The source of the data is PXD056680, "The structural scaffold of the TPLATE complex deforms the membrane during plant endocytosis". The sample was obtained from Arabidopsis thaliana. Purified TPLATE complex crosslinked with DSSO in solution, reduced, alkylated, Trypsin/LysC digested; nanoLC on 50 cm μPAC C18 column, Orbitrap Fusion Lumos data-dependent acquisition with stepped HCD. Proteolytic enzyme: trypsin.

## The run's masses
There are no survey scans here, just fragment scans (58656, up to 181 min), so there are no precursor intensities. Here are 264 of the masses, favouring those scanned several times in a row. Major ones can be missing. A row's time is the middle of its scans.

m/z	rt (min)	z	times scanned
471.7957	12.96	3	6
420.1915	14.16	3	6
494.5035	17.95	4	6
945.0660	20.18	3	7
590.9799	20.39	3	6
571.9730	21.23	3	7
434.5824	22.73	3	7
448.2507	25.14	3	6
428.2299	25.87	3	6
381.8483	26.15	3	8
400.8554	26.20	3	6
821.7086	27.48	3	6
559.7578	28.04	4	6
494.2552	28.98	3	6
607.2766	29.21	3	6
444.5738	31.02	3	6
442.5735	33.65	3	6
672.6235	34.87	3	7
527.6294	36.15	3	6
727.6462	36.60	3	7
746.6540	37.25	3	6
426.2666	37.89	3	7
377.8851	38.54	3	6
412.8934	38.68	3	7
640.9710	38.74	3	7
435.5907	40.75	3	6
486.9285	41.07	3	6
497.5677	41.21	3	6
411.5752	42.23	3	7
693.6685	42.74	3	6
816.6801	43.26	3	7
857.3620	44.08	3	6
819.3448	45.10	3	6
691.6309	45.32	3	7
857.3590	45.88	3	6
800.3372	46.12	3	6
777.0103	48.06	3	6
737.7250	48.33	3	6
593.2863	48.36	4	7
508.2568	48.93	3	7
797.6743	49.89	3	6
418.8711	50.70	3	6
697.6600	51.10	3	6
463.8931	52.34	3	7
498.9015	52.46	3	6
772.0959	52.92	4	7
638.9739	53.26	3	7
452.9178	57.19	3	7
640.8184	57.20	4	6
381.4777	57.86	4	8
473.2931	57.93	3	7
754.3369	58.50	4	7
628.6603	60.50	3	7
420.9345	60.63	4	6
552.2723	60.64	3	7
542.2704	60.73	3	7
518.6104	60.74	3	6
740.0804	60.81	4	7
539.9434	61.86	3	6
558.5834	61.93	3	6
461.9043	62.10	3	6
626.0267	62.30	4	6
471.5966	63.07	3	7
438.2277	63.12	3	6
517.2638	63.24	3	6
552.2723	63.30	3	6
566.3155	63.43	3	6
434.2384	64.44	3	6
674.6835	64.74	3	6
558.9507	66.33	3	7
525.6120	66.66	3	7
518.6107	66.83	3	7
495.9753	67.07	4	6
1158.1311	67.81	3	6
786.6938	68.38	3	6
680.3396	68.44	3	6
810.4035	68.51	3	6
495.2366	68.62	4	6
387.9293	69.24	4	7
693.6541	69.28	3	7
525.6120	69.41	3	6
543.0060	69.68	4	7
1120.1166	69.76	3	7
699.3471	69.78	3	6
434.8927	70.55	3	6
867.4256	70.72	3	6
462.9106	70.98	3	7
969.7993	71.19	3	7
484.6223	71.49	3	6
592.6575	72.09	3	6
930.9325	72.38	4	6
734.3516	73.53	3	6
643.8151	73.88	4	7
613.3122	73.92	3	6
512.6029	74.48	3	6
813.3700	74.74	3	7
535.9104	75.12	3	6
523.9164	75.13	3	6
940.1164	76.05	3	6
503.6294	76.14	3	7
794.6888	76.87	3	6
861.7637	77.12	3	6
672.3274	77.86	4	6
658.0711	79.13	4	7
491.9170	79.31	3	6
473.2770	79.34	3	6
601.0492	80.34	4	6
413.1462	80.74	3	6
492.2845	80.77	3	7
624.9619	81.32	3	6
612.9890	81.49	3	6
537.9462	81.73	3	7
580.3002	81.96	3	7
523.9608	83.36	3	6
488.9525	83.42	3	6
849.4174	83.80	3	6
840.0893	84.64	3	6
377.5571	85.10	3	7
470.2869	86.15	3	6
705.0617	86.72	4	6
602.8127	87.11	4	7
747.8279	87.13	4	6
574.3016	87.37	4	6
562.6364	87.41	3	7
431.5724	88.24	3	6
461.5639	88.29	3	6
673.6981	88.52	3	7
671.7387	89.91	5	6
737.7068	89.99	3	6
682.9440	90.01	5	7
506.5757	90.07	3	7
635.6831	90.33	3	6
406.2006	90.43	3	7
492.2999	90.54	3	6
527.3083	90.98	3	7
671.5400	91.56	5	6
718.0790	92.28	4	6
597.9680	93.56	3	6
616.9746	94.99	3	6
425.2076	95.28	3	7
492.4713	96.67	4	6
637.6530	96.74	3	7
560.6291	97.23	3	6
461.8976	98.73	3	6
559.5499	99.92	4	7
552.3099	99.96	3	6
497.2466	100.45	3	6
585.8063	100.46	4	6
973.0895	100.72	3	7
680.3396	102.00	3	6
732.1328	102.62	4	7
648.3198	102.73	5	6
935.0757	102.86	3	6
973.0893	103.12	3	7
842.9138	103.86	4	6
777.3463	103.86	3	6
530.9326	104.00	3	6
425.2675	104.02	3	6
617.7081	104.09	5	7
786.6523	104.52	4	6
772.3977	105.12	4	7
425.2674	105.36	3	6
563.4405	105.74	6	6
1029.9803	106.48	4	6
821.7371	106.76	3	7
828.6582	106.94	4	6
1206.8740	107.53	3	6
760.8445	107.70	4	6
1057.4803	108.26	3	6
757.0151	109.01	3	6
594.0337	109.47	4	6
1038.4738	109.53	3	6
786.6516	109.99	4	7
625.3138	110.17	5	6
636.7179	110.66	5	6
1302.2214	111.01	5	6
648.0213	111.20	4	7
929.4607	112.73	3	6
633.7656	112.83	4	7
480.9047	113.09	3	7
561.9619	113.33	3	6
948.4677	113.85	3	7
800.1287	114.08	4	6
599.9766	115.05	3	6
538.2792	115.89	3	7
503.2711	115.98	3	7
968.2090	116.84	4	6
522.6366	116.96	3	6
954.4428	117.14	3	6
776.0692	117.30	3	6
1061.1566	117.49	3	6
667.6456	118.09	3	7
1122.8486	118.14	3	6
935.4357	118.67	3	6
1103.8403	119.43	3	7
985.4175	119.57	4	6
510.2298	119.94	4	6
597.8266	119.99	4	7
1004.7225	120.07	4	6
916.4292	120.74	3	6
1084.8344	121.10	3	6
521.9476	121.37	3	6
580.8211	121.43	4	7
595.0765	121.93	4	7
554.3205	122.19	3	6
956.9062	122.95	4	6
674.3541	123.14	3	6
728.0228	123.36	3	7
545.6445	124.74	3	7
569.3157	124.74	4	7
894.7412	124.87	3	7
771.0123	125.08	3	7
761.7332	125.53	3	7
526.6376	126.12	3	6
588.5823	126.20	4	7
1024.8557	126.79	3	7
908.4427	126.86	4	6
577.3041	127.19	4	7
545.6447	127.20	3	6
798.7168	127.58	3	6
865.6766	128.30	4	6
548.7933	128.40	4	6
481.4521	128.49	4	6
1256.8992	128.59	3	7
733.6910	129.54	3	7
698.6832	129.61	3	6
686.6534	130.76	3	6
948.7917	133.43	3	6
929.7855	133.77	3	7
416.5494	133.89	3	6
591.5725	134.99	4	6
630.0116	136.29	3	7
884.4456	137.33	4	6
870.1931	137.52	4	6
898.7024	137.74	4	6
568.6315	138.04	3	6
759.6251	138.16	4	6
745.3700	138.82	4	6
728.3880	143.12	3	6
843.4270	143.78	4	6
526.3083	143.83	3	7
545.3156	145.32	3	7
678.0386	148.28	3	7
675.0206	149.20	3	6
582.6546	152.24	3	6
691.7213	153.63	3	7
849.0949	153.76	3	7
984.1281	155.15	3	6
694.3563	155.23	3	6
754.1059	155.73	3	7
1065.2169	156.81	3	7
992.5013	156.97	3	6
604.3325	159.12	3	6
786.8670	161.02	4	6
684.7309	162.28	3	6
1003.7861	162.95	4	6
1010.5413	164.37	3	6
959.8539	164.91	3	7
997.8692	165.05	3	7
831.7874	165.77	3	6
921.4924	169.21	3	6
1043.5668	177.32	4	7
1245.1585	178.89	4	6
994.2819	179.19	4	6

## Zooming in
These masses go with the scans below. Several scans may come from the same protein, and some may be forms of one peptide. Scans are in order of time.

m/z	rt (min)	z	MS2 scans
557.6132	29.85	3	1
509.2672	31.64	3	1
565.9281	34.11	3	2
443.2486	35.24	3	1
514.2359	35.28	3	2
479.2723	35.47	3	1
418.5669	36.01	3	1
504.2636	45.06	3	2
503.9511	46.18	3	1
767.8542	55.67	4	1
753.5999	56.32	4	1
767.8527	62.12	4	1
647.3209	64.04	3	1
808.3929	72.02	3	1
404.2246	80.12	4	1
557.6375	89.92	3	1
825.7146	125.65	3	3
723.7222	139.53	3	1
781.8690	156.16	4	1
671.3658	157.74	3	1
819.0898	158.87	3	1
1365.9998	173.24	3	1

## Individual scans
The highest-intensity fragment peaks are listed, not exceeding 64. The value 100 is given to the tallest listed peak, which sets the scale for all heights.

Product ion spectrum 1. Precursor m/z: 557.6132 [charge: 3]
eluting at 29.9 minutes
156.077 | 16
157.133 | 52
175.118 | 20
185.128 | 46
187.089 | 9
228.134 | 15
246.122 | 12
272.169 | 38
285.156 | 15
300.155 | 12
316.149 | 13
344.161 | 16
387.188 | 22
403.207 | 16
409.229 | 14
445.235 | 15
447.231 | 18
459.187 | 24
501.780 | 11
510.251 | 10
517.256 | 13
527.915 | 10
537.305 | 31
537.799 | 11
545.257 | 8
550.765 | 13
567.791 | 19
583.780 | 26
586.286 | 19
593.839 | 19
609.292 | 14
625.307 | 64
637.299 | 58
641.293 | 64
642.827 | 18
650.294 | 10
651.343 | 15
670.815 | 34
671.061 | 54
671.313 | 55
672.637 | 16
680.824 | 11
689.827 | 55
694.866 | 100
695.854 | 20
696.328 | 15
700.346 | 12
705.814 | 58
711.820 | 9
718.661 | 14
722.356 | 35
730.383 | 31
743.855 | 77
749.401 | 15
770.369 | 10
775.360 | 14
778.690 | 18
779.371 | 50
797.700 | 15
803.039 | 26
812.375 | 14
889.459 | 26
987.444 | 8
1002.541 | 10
Peak annotations:
  157.133 a(2)
  175.118 y(1)
  185.128 b(2)
  272.169 y(2)
  300.155 internal-DLA
  316.149 internal-SDL
  387.188 b(4)
  409.229 y(3)
  445.235 y(8)-H3PO4^2
  501.780 y(9)-H3PO4^2
  537.305 y(10)-H3PO4^2
  550.765 y(9)^2
  586.286 y(10)^2
  593.839 y(11)-H3PO4^2
  642.827 y(11)^2
  651.343 b(13)-H3PO4^2
  694.866 y(13)-H3PO4^2
  700.346 b(13)^2
  730.383 y(14)-H3PO4^2
  743.855 y(13)^2
  749.401 y(6)
  770.369 y(14)-H2O^2
  779.371 y(14)^2
  889.459 y(8)-H3PO4
  987.444 y(8)
  1002.541 y(9)-H3PO4
Candidate: LASDLALAS[Phospho]PDKHPR
How sure: 95%

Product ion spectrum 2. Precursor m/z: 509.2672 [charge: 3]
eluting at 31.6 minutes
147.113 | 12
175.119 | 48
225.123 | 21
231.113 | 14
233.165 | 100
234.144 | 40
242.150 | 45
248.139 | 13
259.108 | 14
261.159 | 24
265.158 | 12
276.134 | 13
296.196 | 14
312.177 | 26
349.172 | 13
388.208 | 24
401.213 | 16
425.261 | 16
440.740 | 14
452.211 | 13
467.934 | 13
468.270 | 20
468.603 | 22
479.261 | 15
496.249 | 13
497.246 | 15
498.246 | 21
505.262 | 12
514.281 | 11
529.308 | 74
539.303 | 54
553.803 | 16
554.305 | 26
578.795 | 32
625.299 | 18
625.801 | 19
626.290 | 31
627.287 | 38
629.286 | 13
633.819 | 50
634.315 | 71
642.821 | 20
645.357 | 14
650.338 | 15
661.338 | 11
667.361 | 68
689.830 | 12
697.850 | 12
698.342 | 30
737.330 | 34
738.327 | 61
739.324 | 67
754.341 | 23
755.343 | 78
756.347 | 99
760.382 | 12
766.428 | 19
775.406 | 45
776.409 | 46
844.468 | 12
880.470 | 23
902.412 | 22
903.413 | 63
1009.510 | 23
Peak annotations:
  175.119 y(1)
  225.123 b(2)-NH3
  242.150 b(2)
  312.177 y(2)
  425.261 y(3)
  440.740 y(7)^2
  505.262 y(8)^2
  539.303 y(4)
  578.795 y(9)^2
  629.286 b(5)-NH3
  633.819 y(10)-H2O^2
  634.315 y(10)-NH3^2
  642.821 y(10)^2
  650.338 y(5)-NH3
  667.361 y(5)
  697.850 y(11)-H2O^2
  698.342 y(11)-NH3^2
  766.428 y(6)
  880.470 y(7)
  1009.510 y(8)
Candidate: LQQFENVQNLHR
How sure: 99%

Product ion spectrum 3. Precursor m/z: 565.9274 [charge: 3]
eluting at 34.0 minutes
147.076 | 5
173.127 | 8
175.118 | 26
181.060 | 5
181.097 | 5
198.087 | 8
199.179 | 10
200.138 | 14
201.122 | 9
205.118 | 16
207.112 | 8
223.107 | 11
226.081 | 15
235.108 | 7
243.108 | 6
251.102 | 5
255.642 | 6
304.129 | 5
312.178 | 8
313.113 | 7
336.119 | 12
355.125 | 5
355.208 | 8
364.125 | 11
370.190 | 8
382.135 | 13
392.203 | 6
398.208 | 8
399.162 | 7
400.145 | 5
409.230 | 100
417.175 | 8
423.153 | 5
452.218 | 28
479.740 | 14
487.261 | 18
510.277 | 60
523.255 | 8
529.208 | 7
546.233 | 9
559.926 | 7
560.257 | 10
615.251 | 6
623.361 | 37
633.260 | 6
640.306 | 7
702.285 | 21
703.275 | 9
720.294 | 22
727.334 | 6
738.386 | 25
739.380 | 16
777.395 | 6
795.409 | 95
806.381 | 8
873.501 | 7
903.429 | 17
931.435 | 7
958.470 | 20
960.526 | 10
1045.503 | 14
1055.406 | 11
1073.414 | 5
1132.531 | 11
Peak annotations:
  175.118 y(1)
  205.118 y(3)^2
  207.112 internal-SF-CO
  223.107 internal-SY-CO
  226.081 b(2)-NH3
  235.108 internal-SF
  243.108 b(2)
  251.102 internal-SY
  255.642 y(4)^2
  312.178 y(2)
  313.113 b(3)-NH3
  336.119 internal-YGD
  392.203 y(3)-NH3
  398.208 y(7)^2
  399.162 b(4)-H2O
  400.145 b(4)-NH3
  409.230 y(3)
  417.175 b(4)
  423.153 internal-SYGD
  479.740 y(8)^2
  510.277 y(4)
  523.255 y(9)^2
  546.233 b(5)-H2O
  559.926 prec-H2O^3
  560.257 prec-NH3^3
  623.361 y(5)
  633.260 b(6)-H2O
  640.306 y(11)^2
  720.294 b(7)-H2O
  727.334 y(13)^2
  738.386 y(6)
  777.395 y(7)-H2O
  795.409 y(7)
  958.470 y(8)
  1045.503 y(9)
  1055.406 b(10)-H2O
  1073.414 b(10)
  1132.531 y(10)
Candidate: QNSSFSSYGDLTPHR
How sure: 99%

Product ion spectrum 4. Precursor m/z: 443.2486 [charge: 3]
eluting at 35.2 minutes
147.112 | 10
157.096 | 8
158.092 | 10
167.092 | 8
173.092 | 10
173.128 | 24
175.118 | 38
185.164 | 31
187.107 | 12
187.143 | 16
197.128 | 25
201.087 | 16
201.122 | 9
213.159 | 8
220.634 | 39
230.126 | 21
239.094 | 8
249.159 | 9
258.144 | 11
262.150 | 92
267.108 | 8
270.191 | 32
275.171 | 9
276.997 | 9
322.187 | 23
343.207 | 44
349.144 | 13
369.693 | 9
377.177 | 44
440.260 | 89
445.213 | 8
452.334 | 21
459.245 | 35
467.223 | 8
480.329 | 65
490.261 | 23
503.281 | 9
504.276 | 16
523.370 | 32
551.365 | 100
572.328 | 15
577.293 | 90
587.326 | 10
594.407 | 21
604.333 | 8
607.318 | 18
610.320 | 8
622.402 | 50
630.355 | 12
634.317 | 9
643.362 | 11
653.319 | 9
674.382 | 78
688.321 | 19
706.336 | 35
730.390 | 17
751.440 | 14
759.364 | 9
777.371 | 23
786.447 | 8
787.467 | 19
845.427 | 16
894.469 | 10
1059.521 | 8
Peak annotations:
  158.092 y(1)-NH3
  173.092 internal-AE-CO
  173.128 internal-SL-CO
  175.118 y(1)
  201.087 internal-AE
  201.122 internal-SL
  262.150 y(2)
  270.191 b(2)
  377.177 y(3)
  452.334 a(4)
  480.329 b(4)
  490.261 y(4)
  523.370 a(5)
  551.365 b(5)
  577.293 y(5)
  594.407 a(6)
  622.402 b(6)
  688.321 y(6)-H2O
  706.336 y(6)
  751.440 b(7)
  759.364 y(7)-H2O
  777.371 y(7)
Candidate: RLPLAAESLDSR
How sure: 99%

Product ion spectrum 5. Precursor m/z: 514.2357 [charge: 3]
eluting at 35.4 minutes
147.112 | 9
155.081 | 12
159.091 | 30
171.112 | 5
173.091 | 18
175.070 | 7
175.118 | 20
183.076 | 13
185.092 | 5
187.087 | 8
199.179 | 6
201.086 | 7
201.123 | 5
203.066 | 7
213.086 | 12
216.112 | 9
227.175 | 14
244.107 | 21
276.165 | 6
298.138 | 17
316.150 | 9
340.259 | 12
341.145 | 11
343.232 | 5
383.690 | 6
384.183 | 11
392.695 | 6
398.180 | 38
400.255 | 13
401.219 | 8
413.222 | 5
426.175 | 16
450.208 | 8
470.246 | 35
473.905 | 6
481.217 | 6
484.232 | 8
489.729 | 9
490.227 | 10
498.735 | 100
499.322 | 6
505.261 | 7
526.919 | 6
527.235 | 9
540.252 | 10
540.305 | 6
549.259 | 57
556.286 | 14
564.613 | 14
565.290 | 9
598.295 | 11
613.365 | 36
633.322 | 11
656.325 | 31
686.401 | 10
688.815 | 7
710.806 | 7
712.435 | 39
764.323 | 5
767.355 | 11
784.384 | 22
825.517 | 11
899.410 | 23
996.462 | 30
Peak annotations:
  159.091 W immonium
  173.091 a(2)
  175.118 y(1)
  183.076 b(2)-H2O
  185.092 internal-PD-CO
  201.086 b(2)
  213.086 internal-PD
  216.112 internal-GW-CO
  244.107 internal-GW
  276.165 y(2)
  341.145 internal-PDQ
  383.690 y(6)-H2O^2
  384.183 y(6)-NH3^2
  392.695 y(6)^2
  413.222 y(3)
  426.175 b(4)-H2O
  450.208 y(7)^2
  470.246 y(4)
  489.729 y(8)-H2O^2
  490.227 y(8)-H2O^2 13C
  498.735 y(8)^2
  540.252 y(9)-H2O^2
  549.259 y(9)^2
  656.325 y(5)
  767.355 y(6)-NH3
  784.384 y(6)
  899.410 y(7)
  996.462 y(8)
Candidate: EAGWTPDQWGHTR
How sure: 99%

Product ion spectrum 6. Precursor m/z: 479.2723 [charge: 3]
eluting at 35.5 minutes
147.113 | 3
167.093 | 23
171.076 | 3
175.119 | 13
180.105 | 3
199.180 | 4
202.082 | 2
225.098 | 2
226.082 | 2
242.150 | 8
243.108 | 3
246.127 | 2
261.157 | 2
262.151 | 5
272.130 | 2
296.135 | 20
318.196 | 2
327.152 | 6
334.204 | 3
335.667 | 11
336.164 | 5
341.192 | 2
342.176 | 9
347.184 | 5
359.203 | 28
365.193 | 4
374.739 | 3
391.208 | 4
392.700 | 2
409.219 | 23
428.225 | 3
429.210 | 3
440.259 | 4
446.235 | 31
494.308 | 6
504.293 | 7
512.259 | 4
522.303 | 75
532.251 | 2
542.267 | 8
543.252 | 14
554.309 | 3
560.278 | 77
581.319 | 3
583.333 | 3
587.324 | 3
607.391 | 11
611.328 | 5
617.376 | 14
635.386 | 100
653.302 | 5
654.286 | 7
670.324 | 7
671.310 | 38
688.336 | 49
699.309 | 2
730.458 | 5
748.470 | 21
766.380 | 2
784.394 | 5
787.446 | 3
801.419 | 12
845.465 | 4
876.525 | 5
Peak annotations:
  167.093 a(1)
  175.119 y(1)
  180.105 y(3)^2
  202.082 internal-NS
  242.150 internal-LQ
  243.108 internal-QN
  262.151 y(2)
  272.130 y(5)-NH3^2
  296.135 b(2)
  318.196 b(5)^2
  335.667 y(6)-H2O^2
  341.192 y(3)-H2O
  342.176 y(3)-NH3
  359.203 y(3)
  374.739 b(6)^2
  391.208 b(3)-H2O
  392.700 y(7)-NH3^2
  409.219 b(3)
  428.225 y(4)-H2O
  429.210 y(4)-NH3
  446.235 y(4)
  494.308 a(4)
  504.293 b(4)-H2O
  522.303 b(4)
  542.267 y(5)-H2O
  543.252 y(5)-NH3
  560.278 y(5)
  607.391 a(5)
  617.376 b(5)-H2O
  635.386 b(5)
  670.324 y(6)-H2O
  671.310 y(6)-NH3
  688.336 y(6)
  730.458 b(6)-H2O
  748.470 b(6)
  784.394 y(7)-NH3
  801.419 y(7)
  876.525 b(7)
Candidate: H[Carbamidomethyl]TIILLQNSPSR
How sure: 45%
Lower-ranked matches: [Carbamidomethyl]-HTIILLQNSPSR, probability 25%
These differ only in where the modification sits.

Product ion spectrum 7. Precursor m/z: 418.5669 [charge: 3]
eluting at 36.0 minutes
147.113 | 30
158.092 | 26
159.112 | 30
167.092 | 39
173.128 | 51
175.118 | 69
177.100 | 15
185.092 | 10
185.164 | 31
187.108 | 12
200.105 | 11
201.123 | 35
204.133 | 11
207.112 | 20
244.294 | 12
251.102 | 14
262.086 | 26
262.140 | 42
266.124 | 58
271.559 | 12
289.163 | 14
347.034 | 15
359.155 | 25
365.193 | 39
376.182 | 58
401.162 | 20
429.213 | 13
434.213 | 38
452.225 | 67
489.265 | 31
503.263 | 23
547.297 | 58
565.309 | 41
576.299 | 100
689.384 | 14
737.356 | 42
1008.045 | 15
Peak annotations:
  147.113 y(1)
  159.112 internal-VS-CO
  173.128 internal-SL-CO
  187.108 internal-VS
  201.123 internal-SL
  262.140 y(2)
  266.124 b(2)
  359.155 y(3)-NH3
  365.193 b(3)
  376.182 y(3)
  434.213 b(4)-H2O
  452.225 b(4)
  489.265 y(4)
  547.297 b(5)-H2O
  565.309 b(5)
  576.299 y(5)
  689.384 y(6)
Candidate: [Carbamidomethyl]-AHVSLLSLNDK
How sure: 65%
Lower-ranked matches: AH[Carbamidomethyl]VSLLSLNDK, probability 10%
These differ only in where the modification sits.

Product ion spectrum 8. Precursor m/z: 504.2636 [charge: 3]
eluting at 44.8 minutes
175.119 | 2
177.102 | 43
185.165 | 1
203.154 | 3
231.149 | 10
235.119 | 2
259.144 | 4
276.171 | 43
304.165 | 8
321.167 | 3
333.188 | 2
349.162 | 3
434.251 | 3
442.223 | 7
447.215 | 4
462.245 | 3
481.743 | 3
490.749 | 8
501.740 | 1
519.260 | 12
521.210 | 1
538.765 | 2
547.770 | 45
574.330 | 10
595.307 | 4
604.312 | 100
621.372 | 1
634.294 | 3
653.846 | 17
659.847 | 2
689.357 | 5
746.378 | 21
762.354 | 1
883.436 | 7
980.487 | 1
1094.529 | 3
Peak annotations:
  175.119 y(1)
  177.102 a(1)
  235.119 internal-PH
  276.171 a(2)
  304.165 b(2)
  333.188 y(3)
  349.162 internal-GGPH
  442.223 y(9)^2
  481.743 y(10)-H2O^2
  490.749 y(10)^2
  519.260 y(11)^2
  538.765 y(12)-H2O^2
  547.770 y(12)^2
  574.330 y(6)
  595.307 y(13)-H2O^2
  604.312 y(13)^2
  653.846 y(14)^2
  689.357 y(7)
  746.378 y(8)
  883.436 y(9)
  980.487 y(10)
  1094.529 y(12)
Candidate: [Carbamidomethyl]-FVIGGPHGDAGLTGR
How sure: 85%

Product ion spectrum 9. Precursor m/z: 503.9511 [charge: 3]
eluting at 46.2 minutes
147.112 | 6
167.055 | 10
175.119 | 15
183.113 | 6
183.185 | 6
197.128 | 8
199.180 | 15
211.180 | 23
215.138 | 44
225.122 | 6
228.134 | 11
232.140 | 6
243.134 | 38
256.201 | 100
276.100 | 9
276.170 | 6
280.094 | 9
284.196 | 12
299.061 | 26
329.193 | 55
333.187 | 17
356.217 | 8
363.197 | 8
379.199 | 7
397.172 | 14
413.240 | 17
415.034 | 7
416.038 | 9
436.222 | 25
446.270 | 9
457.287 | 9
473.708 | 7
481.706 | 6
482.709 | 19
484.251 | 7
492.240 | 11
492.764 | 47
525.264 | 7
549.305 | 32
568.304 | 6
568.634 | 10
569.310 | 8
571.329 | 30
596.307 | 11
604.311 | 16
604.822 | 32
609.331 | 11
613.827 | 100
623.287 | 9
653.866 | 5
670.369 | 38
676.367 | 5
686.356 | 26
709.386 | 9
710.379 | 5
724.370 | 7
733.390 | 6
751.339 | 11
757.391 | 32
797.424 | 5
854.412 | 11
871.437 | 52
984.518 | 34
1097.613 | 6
Peak annotations:
  175.119 y(1)
  215.138 internal-IE-CO
  225.122 internal-IE-H2O
  228.134 internal-LN
  232.140 y(2)
  243.134 internal-IE
  256.201 a(2)
  284.196 b(2)
  329.193 y(3)
  356.217 internal-IEI
  379.199 y(7)^2
  413.240 b(3)
  436.222 y(8)^2
  457.287 y(4)
  484.251 y(9)-NH3^2
  492.764 y(9)^2
  549.305 y(10)^2
  571.329 y(5)
  604.822 y(11)-H2O^2
  613.827 y(11)^2
  670.369 y(12)^2
  686.356 y(6)
  757.391 y(7)
  854.412 y(8)-NH3
  871.437 y(8)
  984.518 y(9)
  1097.613 y(10)
Candidate: [Carbamidomethyl]-LIEILNADNKPGR
How sure: 85%

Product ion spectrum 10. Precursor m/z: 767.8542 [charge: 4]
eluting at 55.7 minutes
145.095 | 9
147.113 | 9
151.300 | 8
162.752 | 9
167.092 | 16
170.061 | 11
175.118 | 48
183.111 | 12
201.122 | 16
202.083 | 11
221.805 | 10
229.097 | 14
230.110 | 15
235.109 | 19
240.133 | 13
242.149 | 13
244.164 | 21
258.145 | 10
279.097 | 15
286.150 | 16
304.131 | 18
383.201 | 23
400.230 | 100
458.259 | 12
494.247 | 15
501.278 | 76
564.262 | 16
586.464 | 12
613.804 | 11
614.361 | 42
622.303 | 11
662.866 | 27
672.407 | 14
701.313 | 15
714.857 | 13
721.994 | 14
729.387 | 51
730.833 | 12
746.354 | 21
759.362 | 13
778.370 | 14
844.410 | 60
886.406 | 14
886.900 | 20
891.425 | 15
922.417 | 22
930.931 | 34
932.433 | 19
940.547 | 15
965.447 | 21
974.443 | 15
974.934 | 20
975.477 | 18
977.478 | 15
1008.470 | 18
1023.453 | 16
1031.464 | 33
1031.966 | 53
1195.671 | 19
Peak annotations:
  175.118 y(1)
  183.111 internal-SL-H2O
  201.122 internal-SL
  202.083 internal-NS
  235.109 b(2)
  240.133 internal-EK-H2O
  258.145 internal-EK
  279.097 internal-YD
  286.150 y(2)-NH3
  304.131 b(3)-H2O
  383.201 y(3)-NH3
  400.230 y(3)
  458.259 internal-SLEK
  501.278 y(4)
  564.262 b(5)
  614.361 y(5)
  729.387 y(6)
  844.410 y(7)
  886.406 b(15)-H2O^2
  886.900 b(15)-NH3^2
  922.417 b(16)-NH3^2
  930.931 b(16)^2
  974.443 b(17)^2
  1031.464 b(18)^2
  1031.966 b(18)^2 13C
Candidate: FSSLEKPQFDH[Carbamidomethyl]QNSSASNYDDLTPQR
How sure: 30%

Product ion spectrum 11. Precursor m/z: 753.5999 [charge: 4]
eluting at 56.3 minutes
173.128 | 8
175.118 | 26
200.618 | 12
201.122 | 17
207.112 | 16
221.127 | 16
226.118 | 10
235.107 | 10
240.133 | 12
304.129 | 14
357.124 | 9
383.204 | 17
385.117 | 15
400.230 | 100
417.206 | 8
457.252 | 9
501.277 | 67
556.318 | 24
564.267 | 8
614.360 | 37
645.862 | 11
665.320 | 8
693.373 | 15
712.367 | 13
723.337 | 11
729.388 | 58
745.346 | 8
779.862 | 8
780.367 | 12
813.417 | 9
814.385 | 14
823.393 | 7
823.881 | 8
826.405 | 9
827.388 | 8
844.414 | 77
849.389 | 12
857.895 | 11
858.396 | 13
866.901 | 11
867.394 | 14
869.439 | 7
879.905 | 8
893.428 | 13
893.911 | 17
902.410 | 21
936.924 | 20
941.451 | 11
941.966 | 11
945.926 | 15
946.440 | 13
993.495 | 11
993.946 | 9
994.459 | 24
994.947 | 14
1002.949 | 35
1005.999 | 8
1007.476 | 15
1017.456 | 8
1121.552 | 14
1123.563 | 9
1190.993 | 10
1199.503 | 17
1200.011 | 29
Peak annotations:
  173.128 internal-SL-CO
  175.118 y(1)
  200.618 y(3)^2
  201.122 internal-SL
  207.112 a(2)
  226.118 internal-PQ
  235.107 b(2)
  304.129 b(3)-H2O
  383.204 y(3)-NH3
  400.230 y(3)
  417.206 b(4)-H2O
  501.277 y(4)
  564.267 b(5)
  614.360 y(5)
  712.367 y(6)-NH3
  723.337 b(19)^3
  729.388 y(6)
  779.862 b(13)^2
  780.367 b(13)^2 13C
  814.385 b(14)-H2O^2
  823.393 b(14)^2
  826.405 y(7)-H2O
  827.388 y(7)-NH3
  844.414 y(7)
  857.895 b(15)-H2O^2
  858.396 b(15)-NH3^2
  866.901 b(15)^2
  893.428 b(16)-H2O^2
  893.911 b(16)-NH3^2
  902.410 b(16)^2
  936.924 b(17)-H2O^2
  945.926 b(17)^2
  946.440 b(25)^3
  993.946 b(18)-H2O^2
  994.459 b(18)-NH3^2
  1002.949 b(18)^2
  1007.476 y(8)
  1190.993 b(21)-NH3^2
  1199.503 b(21)^2
  1200.011 b(21)^2 13C
Candidate: FSSLEKPQFDHQNSSASNYDDLTPQR
How sure: 99%

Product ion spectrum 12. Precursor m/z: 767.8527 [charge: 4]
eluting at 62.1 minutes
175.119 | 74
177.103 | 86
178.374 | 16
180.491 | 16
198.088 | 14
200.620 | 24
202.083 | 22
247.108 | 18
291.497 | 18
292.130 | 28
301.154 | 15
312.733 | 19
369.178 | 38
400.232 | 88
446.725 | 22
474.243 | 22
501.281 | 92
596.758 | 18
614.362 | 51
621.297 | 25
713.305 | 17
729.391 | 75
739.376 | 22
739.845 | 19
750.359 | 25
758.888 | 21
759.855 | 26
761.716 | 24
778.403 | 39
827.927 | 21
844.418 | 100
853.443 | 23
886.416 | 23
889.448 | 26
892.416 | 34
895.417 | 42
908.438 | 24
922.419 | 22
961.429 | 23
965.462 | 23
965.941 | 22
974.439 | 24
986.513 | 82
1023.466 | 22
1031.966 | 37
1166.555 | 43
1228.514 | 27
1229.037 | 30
Peak annotations:
  175.119 y(1)
  177.103 a(1)
  200.620 y(3)^2
  202.083 internal-NS
  292.130 b(2)
  400.232 y(3)
  474.243 b(4)-H2O
  501.281 y(4)
  614.362 y(5)
  621.297 b(5)
  729.391 y(6)
  844.418 y(7)
  886.416 b(15)-H2O^2
  895.417 b(15)^2
  922.419 b(16)-NH3^2
  965.941 b(17)-NH3^2
  974.439 b(17)^2
Candidate: [Carbamidomethyl]-FSSLEKPQFDHQNSSASNYDDLTPQR
How sure: 35%

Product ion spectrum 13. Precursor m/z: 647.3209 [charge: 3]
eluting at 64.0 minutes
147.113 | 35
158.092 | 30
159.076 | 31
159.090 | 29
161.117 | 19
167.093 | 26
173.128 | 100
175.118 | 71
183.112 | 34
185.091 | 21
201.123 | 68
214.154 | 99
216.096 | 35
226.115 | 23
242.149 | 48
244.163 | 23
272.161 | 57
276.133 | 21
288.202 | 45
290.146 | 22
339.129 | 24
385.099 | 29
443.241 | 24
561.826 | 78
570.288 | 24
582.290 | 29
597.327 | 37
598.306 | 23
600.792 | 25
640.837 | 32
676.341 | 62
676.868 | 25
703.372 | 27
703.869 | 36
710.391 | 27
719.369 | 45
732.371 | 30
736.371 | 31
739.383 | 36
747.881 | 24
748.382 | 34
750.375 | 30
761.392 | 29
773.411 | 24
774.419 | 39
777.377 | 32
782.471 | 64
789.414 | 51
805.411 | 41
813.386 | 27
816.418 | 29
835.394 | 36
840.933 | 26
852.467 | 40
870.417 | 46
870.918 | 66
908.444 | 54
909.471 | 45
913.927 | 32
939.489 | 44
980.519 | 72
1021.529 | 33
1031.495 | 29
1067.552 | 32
Peak annotations:
  158.092 y(1)-NH3
  173.128 a(2)
  175.118 y(1)
  183.112 b(2)-H2O
  201.123 b(2)
  244.163 a(3)
  272.161 b(3)
  290.146 y(2)
  640.837 y(11)^2
  710.391 y(5)
  777.377 y(14)^2
  852.467 y(7)
  870.417 y(16)^2
  870.918 y(16)^2 13C
  913.927 y(17)^2
  939.489 y(8)
  1067.552 y(9)
Candidate: LSADSDANVQSAAH[Carbamidomethyl]LLDR
How sure: 70%

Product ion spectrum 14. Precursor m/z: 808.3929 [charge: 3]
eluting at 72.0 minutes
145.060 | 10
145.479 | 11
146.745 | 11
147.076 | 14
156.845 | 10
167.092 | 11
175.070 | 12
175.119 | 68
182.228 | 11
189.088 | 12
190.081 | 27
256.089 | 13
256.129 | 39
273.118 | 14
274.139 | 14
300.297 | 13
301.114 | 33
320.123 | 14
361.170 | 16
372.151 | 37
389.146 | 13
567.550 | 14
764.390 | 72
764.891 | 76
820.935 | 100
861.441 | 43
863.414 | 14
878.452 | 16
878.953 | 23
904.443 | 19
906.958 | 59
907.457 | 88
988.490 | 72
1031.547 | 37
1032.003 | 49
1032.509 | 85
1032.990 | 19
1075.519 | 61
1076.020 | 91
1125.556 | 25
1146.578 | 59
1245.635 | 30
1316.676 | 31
Peak annotations:
  147.076 a(2)
  175.070 b(2)
  175.119 y(1)
  189.088 internal-TS
  256.129 b(3)-H2O
  273.118 y(2)-NH3
  274.139 b(3)
  361.170 b(4)
  764.390 y(13)^2
  764.891 y(13)^2 13C
  820.935 y(14)^2
  878.452 y(15)^2
  878.953 y(15)^2 13C
  904.443 y(8)
  906.958 y(16)^2
  907.457 y(16)^2 13C
  988.490 y(17)^2
  1032.003 y(18)^2
  1032.509 y(18)^2 13C
  1075.519 y(19)^2
  1076.020 y(19)^2 13C
Candidate: SSVSSYGDLPELQRPETSSLDR
How sure: 90%

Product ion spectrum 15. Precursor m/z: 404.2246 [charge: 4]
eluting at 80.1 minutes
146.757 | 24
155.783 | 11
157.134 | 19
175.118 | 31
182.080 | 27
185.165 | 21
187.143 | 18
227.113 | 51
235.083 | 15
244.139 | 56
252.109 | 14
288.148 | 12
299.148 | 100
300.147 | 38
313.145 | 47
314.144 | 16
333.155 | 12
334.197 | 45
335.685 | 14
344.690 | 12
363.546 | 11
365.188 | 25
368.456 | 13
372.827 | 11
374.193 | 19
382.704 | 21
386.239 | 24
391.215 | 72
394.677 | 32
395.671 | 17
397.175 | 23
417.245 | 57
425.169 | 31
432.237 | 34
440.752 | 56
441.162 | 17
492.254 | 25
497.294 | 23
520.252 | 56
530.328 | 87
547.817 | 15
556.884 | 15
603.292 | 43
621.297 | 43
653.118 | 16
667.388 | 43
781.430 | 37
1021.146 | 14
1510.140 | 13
Peak annotations:
  175.118 y(1)
  227.113 b(2)-NH3
  244.139 b(2)
  252.109 internal-NH
  334.197 y(5)^2
  382.704 y(6)-NH3^2
  417.245 y(3)
  432.237 y(7)-NH3^2
  440.752 y(7)^2
  492.254 a(4)
  497.294 y(8)^2
  520.252 b(4)
  530.328 y(4)
  547.817 y(9)^2
  603.292 b(5)-H2O
  621.297 b(5)
  667.388 y(5)
  781.430 y(6)
Candidate: SRFETLVNHLIER
How sure: 99%

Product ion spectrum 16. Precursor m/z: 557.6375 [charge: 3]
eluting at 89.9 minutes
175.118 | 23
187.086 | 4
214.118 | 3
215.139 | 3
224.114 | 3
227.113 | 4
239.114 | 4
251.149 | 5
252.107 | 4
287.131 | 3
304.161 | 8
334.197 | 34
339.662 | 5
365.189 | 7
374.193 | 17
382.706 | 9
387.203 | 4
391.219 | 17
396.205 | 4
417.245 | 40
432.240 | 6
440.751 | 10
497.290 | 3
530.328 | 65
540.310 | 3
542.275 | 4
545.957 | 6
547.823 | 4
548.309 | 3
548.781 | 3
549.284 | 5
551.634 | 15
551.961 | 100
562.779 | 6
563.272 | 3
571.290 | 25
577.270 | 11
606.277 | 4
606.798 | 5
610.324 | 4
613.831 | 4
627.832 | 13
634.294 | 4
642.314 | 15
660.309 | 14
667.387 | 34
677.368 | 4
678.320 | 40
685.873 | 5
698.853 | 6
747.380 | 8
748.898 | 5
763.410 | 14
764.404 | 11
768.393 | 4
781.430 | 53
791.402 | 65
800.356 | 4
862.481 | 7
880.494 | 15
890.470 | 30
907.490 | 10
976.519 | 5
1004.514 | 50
Peak annotations:
  175.118 y(1)
  214.118 internal-VN
  215.139 internal-TL
  224.114 internal-NH-CO
  227.113 b(2)-NH3
  251.149 internal-HL
  252.107 internal-NH
  287.131 y(2)-NH3
  304.161 y(2)
  334.197 y(5)^2
  339.662 b(5)^2
  382.706 y(6)-NH3^2
  387.203 b(6)-H2O^2
  391.219 y(6)^2
  396.205 b(6)^2
  417.245 y(3)
  432.240 y(7)-NH3^2
  440.751 y(7)^2
  497.290 y(8)^2
  530.328 y(4)
  547.823 y(9)^2
  551.634 prec-H2O^3
  551.961 prec-NH3^3
  562.779 b(9)-NH3^2
  571.290 b(9)^2
  577.270 b(4)
  627.832 b(10)^2
  660.309 b(5)-H2O
  667.387 y(5)
  678.320 b(5)
  748.898 b(12)^2
  763.410 a(6)
  764.404 y(6)-NH3
  781.430 y(6)
  791.402 b(6)
  862.481 y(7)-H2O
  880.494 y(7)
  890.470 b(7)
  976.519 a(8)
  1004.514 b(8)
Candidate: SRFE[Carbamidomethyl]TLVNHLIER
How sure: 40%
Lower-ranked matches: [Carbamidomethyl]-SRFETLVNHLIER, probability 25%
These differ only in where the modification sits.

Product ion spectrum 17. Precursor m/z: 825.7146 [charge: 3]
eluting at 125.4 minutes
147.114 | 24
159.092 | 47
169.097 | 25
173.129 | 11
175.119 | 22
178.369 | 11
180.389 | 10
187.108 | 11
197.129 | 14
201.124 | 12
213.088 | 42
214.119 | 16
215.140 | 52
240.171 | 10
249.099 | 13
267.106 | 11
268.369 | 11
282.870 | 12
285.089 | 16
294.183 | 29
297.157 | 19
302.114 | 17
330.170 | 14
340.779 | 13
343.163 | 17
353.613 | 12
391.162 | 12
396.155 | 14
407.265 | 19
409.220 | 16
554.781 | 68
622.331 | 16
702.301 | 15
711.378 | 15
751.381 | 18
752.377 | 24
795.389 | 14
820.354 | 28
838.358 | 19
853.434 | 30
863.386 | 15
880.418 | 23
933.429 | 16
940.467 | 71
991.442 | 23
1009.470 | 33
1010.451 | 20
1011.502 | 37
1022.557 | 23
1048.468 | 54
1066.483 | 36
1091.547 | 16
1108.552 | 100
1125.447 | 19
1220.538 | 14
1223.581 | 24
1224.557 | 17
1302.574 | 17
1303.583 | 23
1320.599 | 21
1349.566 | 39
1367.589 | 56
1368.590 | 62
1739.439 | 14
Peak annotations:
  147.114 y(1)
  159.092 W immonium
  169.097 internal-PA
  213.088 internal-DP
  215.140 a(2)
  294.183 y(2)
  302.114 internal-DW
  396.155 internal-EEH
  407.265 y(3)
  554.781 y(10)^2
  752.377 y(6)
  820.354 b(7)-H2O
  838.358 b(7)
  853.434 y(7)
  933.429 b(8)-H2O
  940.467 y(8)
  1011.502 y(9)
  1048.468 b(9)-H2O
  1066.483 b(9)
  1091.547 y(10)-NH3
  1108.552 y(10)
  1223.581 y(11)
  1349.566 b(11)-H2O
  1367.589 b(11)
  1368.590 b(11) 13C
Candidate: EIAEEHELDWDPASTETDLFK
How sure: 99%

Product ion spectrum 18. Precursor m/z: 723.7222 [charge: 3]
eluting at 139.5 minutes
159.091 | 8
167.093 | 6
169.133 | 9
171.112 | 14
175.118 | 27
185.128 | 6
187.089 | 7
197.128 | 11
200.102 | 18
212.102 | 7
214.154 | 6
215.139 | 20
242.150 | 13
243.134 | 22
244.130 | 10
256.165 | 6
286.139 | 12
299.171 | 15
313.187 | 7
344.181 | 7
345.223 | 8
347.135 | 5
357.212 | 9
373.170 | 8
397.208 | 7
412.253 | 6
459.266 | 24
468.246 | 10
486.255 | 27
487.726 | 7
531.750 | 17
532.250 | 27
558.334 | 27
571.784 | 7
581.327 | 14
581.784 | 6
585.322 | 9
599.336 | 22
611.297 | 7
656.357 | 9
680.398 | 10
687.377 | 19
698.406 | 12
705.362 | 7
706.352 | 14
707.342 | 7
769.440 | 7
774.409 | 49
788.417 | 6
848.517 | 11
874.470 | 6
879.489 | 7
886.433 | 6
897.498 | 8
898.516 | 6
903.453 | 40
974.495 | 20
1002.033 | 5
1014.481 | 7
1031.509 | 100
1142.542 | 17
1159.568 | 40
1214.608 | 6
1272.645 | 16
Peak annotations:
  171.112 internal-VA
  175.118 y(1)
  185.128 internal-AI
  200.102 internal-AQ
  214.154 internal-QL-CO
  215.139 a(2)
  242.150 internal-QL
  243.134 b(2)
  244.130 internal-TAA
  256.165 internal-AAI
  299.171 internal-VAQ
  313.187 internal-AQL
  344.181 b(3)
  345.223 y(3)
  357.212 internal-TAAI
  373.170 internal-ETAA
  397.208 b(4)-H2O
  412.253 internal-IVAQ
  459.266 y(4)
  468.246 b(5)-H2O
  486.255 b(5)
  558.334 y(5)
  581.327 b(6)-H2O
  599.336 b(6)
  680.398 b(7)-H2O
  687.377 y(6)
  698.406 b(7)
  769.440 b(8)
  774.409 y(7)
  879.489 b(9)-H2O
  886.433 y(8)-NH3
  897.498 b(9)
  903.453 y(8)
  974.495 y(9)
  1014.481 y(10)-NH3
  1031.509 y(10)
  1142.542 y(11)-NH3
  1159.568 y(11)
  1272.645 y(12)
Candidate: LETAAIVAQLQGAESEVNGLR
How sure: 99%

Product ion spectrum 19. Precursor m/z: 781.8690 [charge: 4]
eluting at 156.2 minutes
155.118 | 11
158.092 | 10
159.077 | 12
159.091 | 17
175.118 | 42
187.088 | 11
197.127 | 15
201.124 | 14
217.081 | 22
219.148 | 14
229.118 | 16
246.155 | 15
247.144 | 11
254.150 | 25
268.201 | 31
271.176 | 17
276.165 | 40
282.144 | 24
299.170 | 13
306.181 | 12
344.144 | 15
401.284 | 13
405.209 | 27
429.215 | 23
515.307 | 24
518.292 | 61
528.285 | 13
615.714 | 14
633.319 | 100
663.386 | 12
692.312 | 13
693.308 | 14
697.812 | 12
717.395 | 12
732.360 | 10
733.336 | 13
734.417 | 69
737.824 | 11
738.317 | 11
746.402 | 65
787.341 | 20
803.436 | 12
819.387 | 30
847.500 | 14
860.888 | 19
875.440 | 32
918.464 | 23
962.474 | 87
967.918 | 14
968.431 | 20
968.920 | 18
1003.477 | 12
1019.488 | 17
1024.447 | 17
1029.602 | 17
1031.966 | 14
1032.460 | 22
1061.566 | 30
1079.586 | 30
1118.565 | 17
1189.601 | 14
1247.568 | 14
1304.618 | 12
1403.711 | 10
Peak annotations: no assignments
Candidate: unknown

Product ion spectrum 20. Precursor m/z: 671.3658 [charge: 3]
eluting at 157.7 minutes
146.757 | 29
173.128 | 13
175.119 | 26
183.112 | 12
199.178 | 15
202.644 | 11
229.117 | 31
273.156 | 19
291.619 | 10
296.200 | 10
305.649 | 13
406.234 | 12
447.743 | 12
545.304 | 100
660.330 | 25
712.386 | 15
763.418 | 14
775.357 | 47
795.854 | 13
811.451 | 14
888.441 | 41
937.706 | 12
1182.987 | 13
Peak annotations:
  175.119 y(1)
  229.117 b(2)
  273.156 y(5)^2
  545.304 y(5)
  660.330 y(6)
  712.386 b(6)
  775.357 y(7)
  811.451 b(7)
  888.441 y(8)
Candidate: VELEQLVISILDDPSVSR
How sure: 90%

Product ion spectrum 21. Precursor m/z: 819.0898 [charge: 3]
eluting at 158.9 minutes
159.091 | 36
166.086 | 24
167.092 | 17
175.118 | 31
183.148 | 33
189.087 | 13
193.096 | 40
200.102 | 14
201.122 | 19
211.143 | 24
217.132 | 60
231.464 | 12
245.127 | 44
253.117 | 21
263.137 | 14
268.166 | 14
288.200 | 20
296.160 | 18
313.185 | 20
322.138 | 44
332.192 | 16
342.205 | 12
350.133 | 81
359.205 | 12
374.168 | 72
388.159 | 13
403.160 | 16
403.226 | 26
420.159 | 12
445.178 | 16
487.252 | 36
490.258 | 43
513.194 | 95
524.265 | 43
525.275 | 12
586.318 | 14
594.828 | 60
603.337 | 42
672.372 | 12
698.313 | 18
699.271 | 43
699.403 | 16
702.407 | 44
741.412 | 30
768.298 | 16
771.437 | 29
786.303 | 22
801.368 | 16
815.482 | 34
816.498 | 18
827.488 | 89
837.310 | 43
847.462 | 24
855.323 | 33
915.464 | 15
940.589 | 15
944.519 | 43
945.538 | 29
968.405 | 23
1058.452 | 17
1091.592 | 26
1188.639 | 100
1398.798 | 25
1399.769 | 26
Peak annotations:
  159.091 W immonium
  183.148 internal-PL-CO
  193.096 a(1)
  201.122 internal-SL
  211.143 internal-PL
  217.132 internal-PF-CO
  245.127 internal-PF
  322.138 a(2)
  332.192 y(3)
  350.133 b(2)
  374.168 internal-PFE
  403.226 y(4)
  487.252 internal-LPFE
  490.258 y(5)
  513.194 b(3)
  586.318 y(6)-NH3
  594.828 y(11)^2
  603.337 y(6)
  699.271 b(4)
  699.403 internal-PFEIVL
  702.407 y(7)
  768.298 b(5)-H2O
  786.303 b(5)
  815.482 y(8)
  855.323 b(6)-H2O
  968.405 b(7)-H2O
  1091.592 y(10)
  1188.639 y(11)
  1398.798 y(13)
Candidate: [Carbamidomethyl]-YEYWSSLAPLPFEIVLSAGQK
How sure: 65%
Lower-ranked matches: YE[Carbamidomethyl]YWSSLAPLPFEIVLSAGQK, probability 5%
These differ only in where the modification sits.

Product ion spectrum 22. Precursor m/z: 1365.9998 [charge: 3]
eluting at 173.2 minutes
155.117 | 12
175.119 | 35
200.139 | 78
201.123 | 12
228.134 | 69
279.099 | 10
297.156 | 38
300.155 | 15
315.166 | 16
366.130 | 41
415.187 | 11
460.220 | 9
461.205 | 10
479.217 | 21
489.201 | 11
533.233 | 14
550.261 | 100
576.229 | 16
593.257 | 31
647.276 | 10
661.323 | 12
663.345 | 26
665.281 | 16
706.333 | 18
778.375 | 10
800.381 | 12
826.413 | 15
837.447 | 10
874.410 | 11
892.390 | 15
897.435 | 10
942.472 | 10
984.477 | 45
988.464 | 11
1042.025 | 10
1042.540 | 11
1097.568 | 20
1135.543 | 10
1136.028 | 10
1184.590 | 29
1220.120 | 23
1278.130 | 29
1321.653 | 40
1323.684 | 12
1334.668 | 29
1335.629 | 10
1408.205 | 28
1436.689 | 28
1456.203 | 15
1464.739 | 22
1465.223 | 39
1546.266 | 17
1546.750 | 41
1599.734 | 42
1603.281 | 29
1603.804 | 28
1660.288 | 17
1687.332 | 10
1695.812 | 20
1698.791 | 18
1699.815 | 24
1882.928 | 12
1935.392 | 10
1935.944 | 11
Peak annotations:
  175.119 y(1)
  200.139 a(2)
  201.123 internal-IS
  228.134 b(2)
  279.099 internal-YD
  297.156 b(3)-H2O
  300.155 internal-DIA
  315.166 b(3)
  366.130 internal-SYD
  460.220 b(4)-H2O
  461.205 b(4)-NH3
  533.233 y(4)-NH3
  550.261 y(4)
  576.229 b(5)-NH3
  593.257 b(5)
  661.323 y(11)^2
  663.345 y(5)
  706.333 b(6)
  800.381 y(13)^2
  826.413 y(6)
  874.410 b(8)-H2O
  892.390 b(8)
  897.435 y(7)
  984.477 y(8)
  988.464 b(9)-NH3
  1042.025 y(18)^2
  1097.568 y(9)
  1184.590 y(10)
  1220.120 y(22)^2
  1321.653 y(11)
  1436.689 y(12)
  1456.203 y(26)-NH3^2
  1464.739 y(26)^2
  1546.266 y(27)^2
  1599.734 y(13)
  1660.288 y(29)^2
  1687.332 y(30)-NH3^2
  1695.812 y(30)^2
  1698.791 y(14)
  1882.928 y(16)
Candidate: NISYDIADLYNFIDGLADLSALVYDHSISAYLPYDR
How sure: 99%

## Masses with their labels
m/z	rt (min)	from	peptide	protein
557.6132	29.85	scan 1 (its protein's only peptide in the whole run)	LASDLALAS[Phospho]PDKHPR	PAB5 (rests on one peptide)
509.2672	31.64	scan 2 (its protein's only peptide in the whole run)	LQQFENVQNLHR	VAC14 (rests on one peptide)
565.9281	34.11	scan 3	QNSSFSSYGDLTPHR	Regulator of Vps4 activity in the MVB pathway protein (A0A654EF48)
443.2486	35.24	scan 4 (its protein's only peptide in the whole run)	RLPLAAESLDSR	SEC24A (rests on one peptide)
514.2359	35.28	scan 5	EAGWTPDQWGHTR	HAG1
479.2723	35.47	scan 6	H[Carbamidomethyl]TIILLQNSPSR (only a guess)	At5g10810, if the peptide is right
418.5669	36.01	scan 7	[Carbamidomethyl]-AHVSLLSLNDK (uncertain)	CAMTA3, if the peptide is right
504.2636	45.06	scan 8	[Carbamidomethyl]-FVIGGPHGDAGLTGR	METK3 (or a close relative)
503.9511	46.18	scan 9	[Carbamidomethyl]-LIEILNADNKPGR	Phospho-2-dehydro-3-deoxyheptonate aldolase (Q9SK84)
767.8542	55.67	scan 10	FSSLEKPQFDH[Carbamidomethyl]QNSSASNYDDLTPQR (only a guess)	Regulator of Vps4 activity in the MVB pathway protein (A0A654EF48), if the peptide is right
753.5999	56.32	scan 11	FSSLEKPQFDHQNSSASNYDDLTPQR	Regulator of Vps4 activity in the MVB pathway protein (A0A654EF48)
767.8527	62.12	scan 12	[Carbamidomethyl]-FSSLEKPQFDHQNSSASNYDDLTPQR (only a guess)	Regulator of Vps4 activity in the MVB pathway protein (A0A654EF48), if the peptide is right
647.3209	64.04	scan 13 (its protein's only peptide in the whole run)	LSADSDANVQSAAH[Carbamidomethyl]LLDR (uncertain)	VAC14, if the peptide is right (rests on one peptide)
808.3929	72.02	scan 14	SSVSSYGDLPELQRPETSSLDR	Regulator of Vps4 activity in the MVB pathway protein (A0A654EF48)
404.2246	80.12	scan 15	SRFETLVNHLIER	HSP70-10
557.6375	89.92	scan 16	SRFE[Carbamidomethyl]TLVNHLIER (only a guess)	HSP70-10, if the peptide is right
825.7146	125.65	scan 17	EIAEEHELDWDPASTETDLFK	Regulator of Vps4 activity in the MVB pathway protein (A0A654EF48)
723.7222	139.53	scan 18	LETAAIVAQLQGAESEVNGLR	Uncharacterized protein T31B5_80 (Q9LYV0)
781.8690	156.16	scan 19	not assigned	-
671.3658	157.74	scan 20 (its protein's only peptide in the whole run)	VELEQLVISILDDPSVSR	SMXL5 (rests on one peptide)
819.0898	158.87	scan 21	[Carbamidomethyl]-YEYWSSLAPLPFEIVLSAGQK (uncertain)	Uncharacterized protein T31B5_80 (Q9LYV0), if the peptide is right
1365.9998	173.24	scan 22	NISYDIADLYNFIDGLADLSALVYDHSISAYLPYDR	At5g10810

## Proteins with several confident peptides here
- Scans 3, 11, 14 and 17: 4 peptides of Regulator of Vps4 activity in the MVB pathway protein (AN1_LOCUS3453, A0A654EF48). These scans cover residues 174-194, 467-481, 508-533 and 547-568 of its 619 residues. Scans 10 and 12 may belong here too.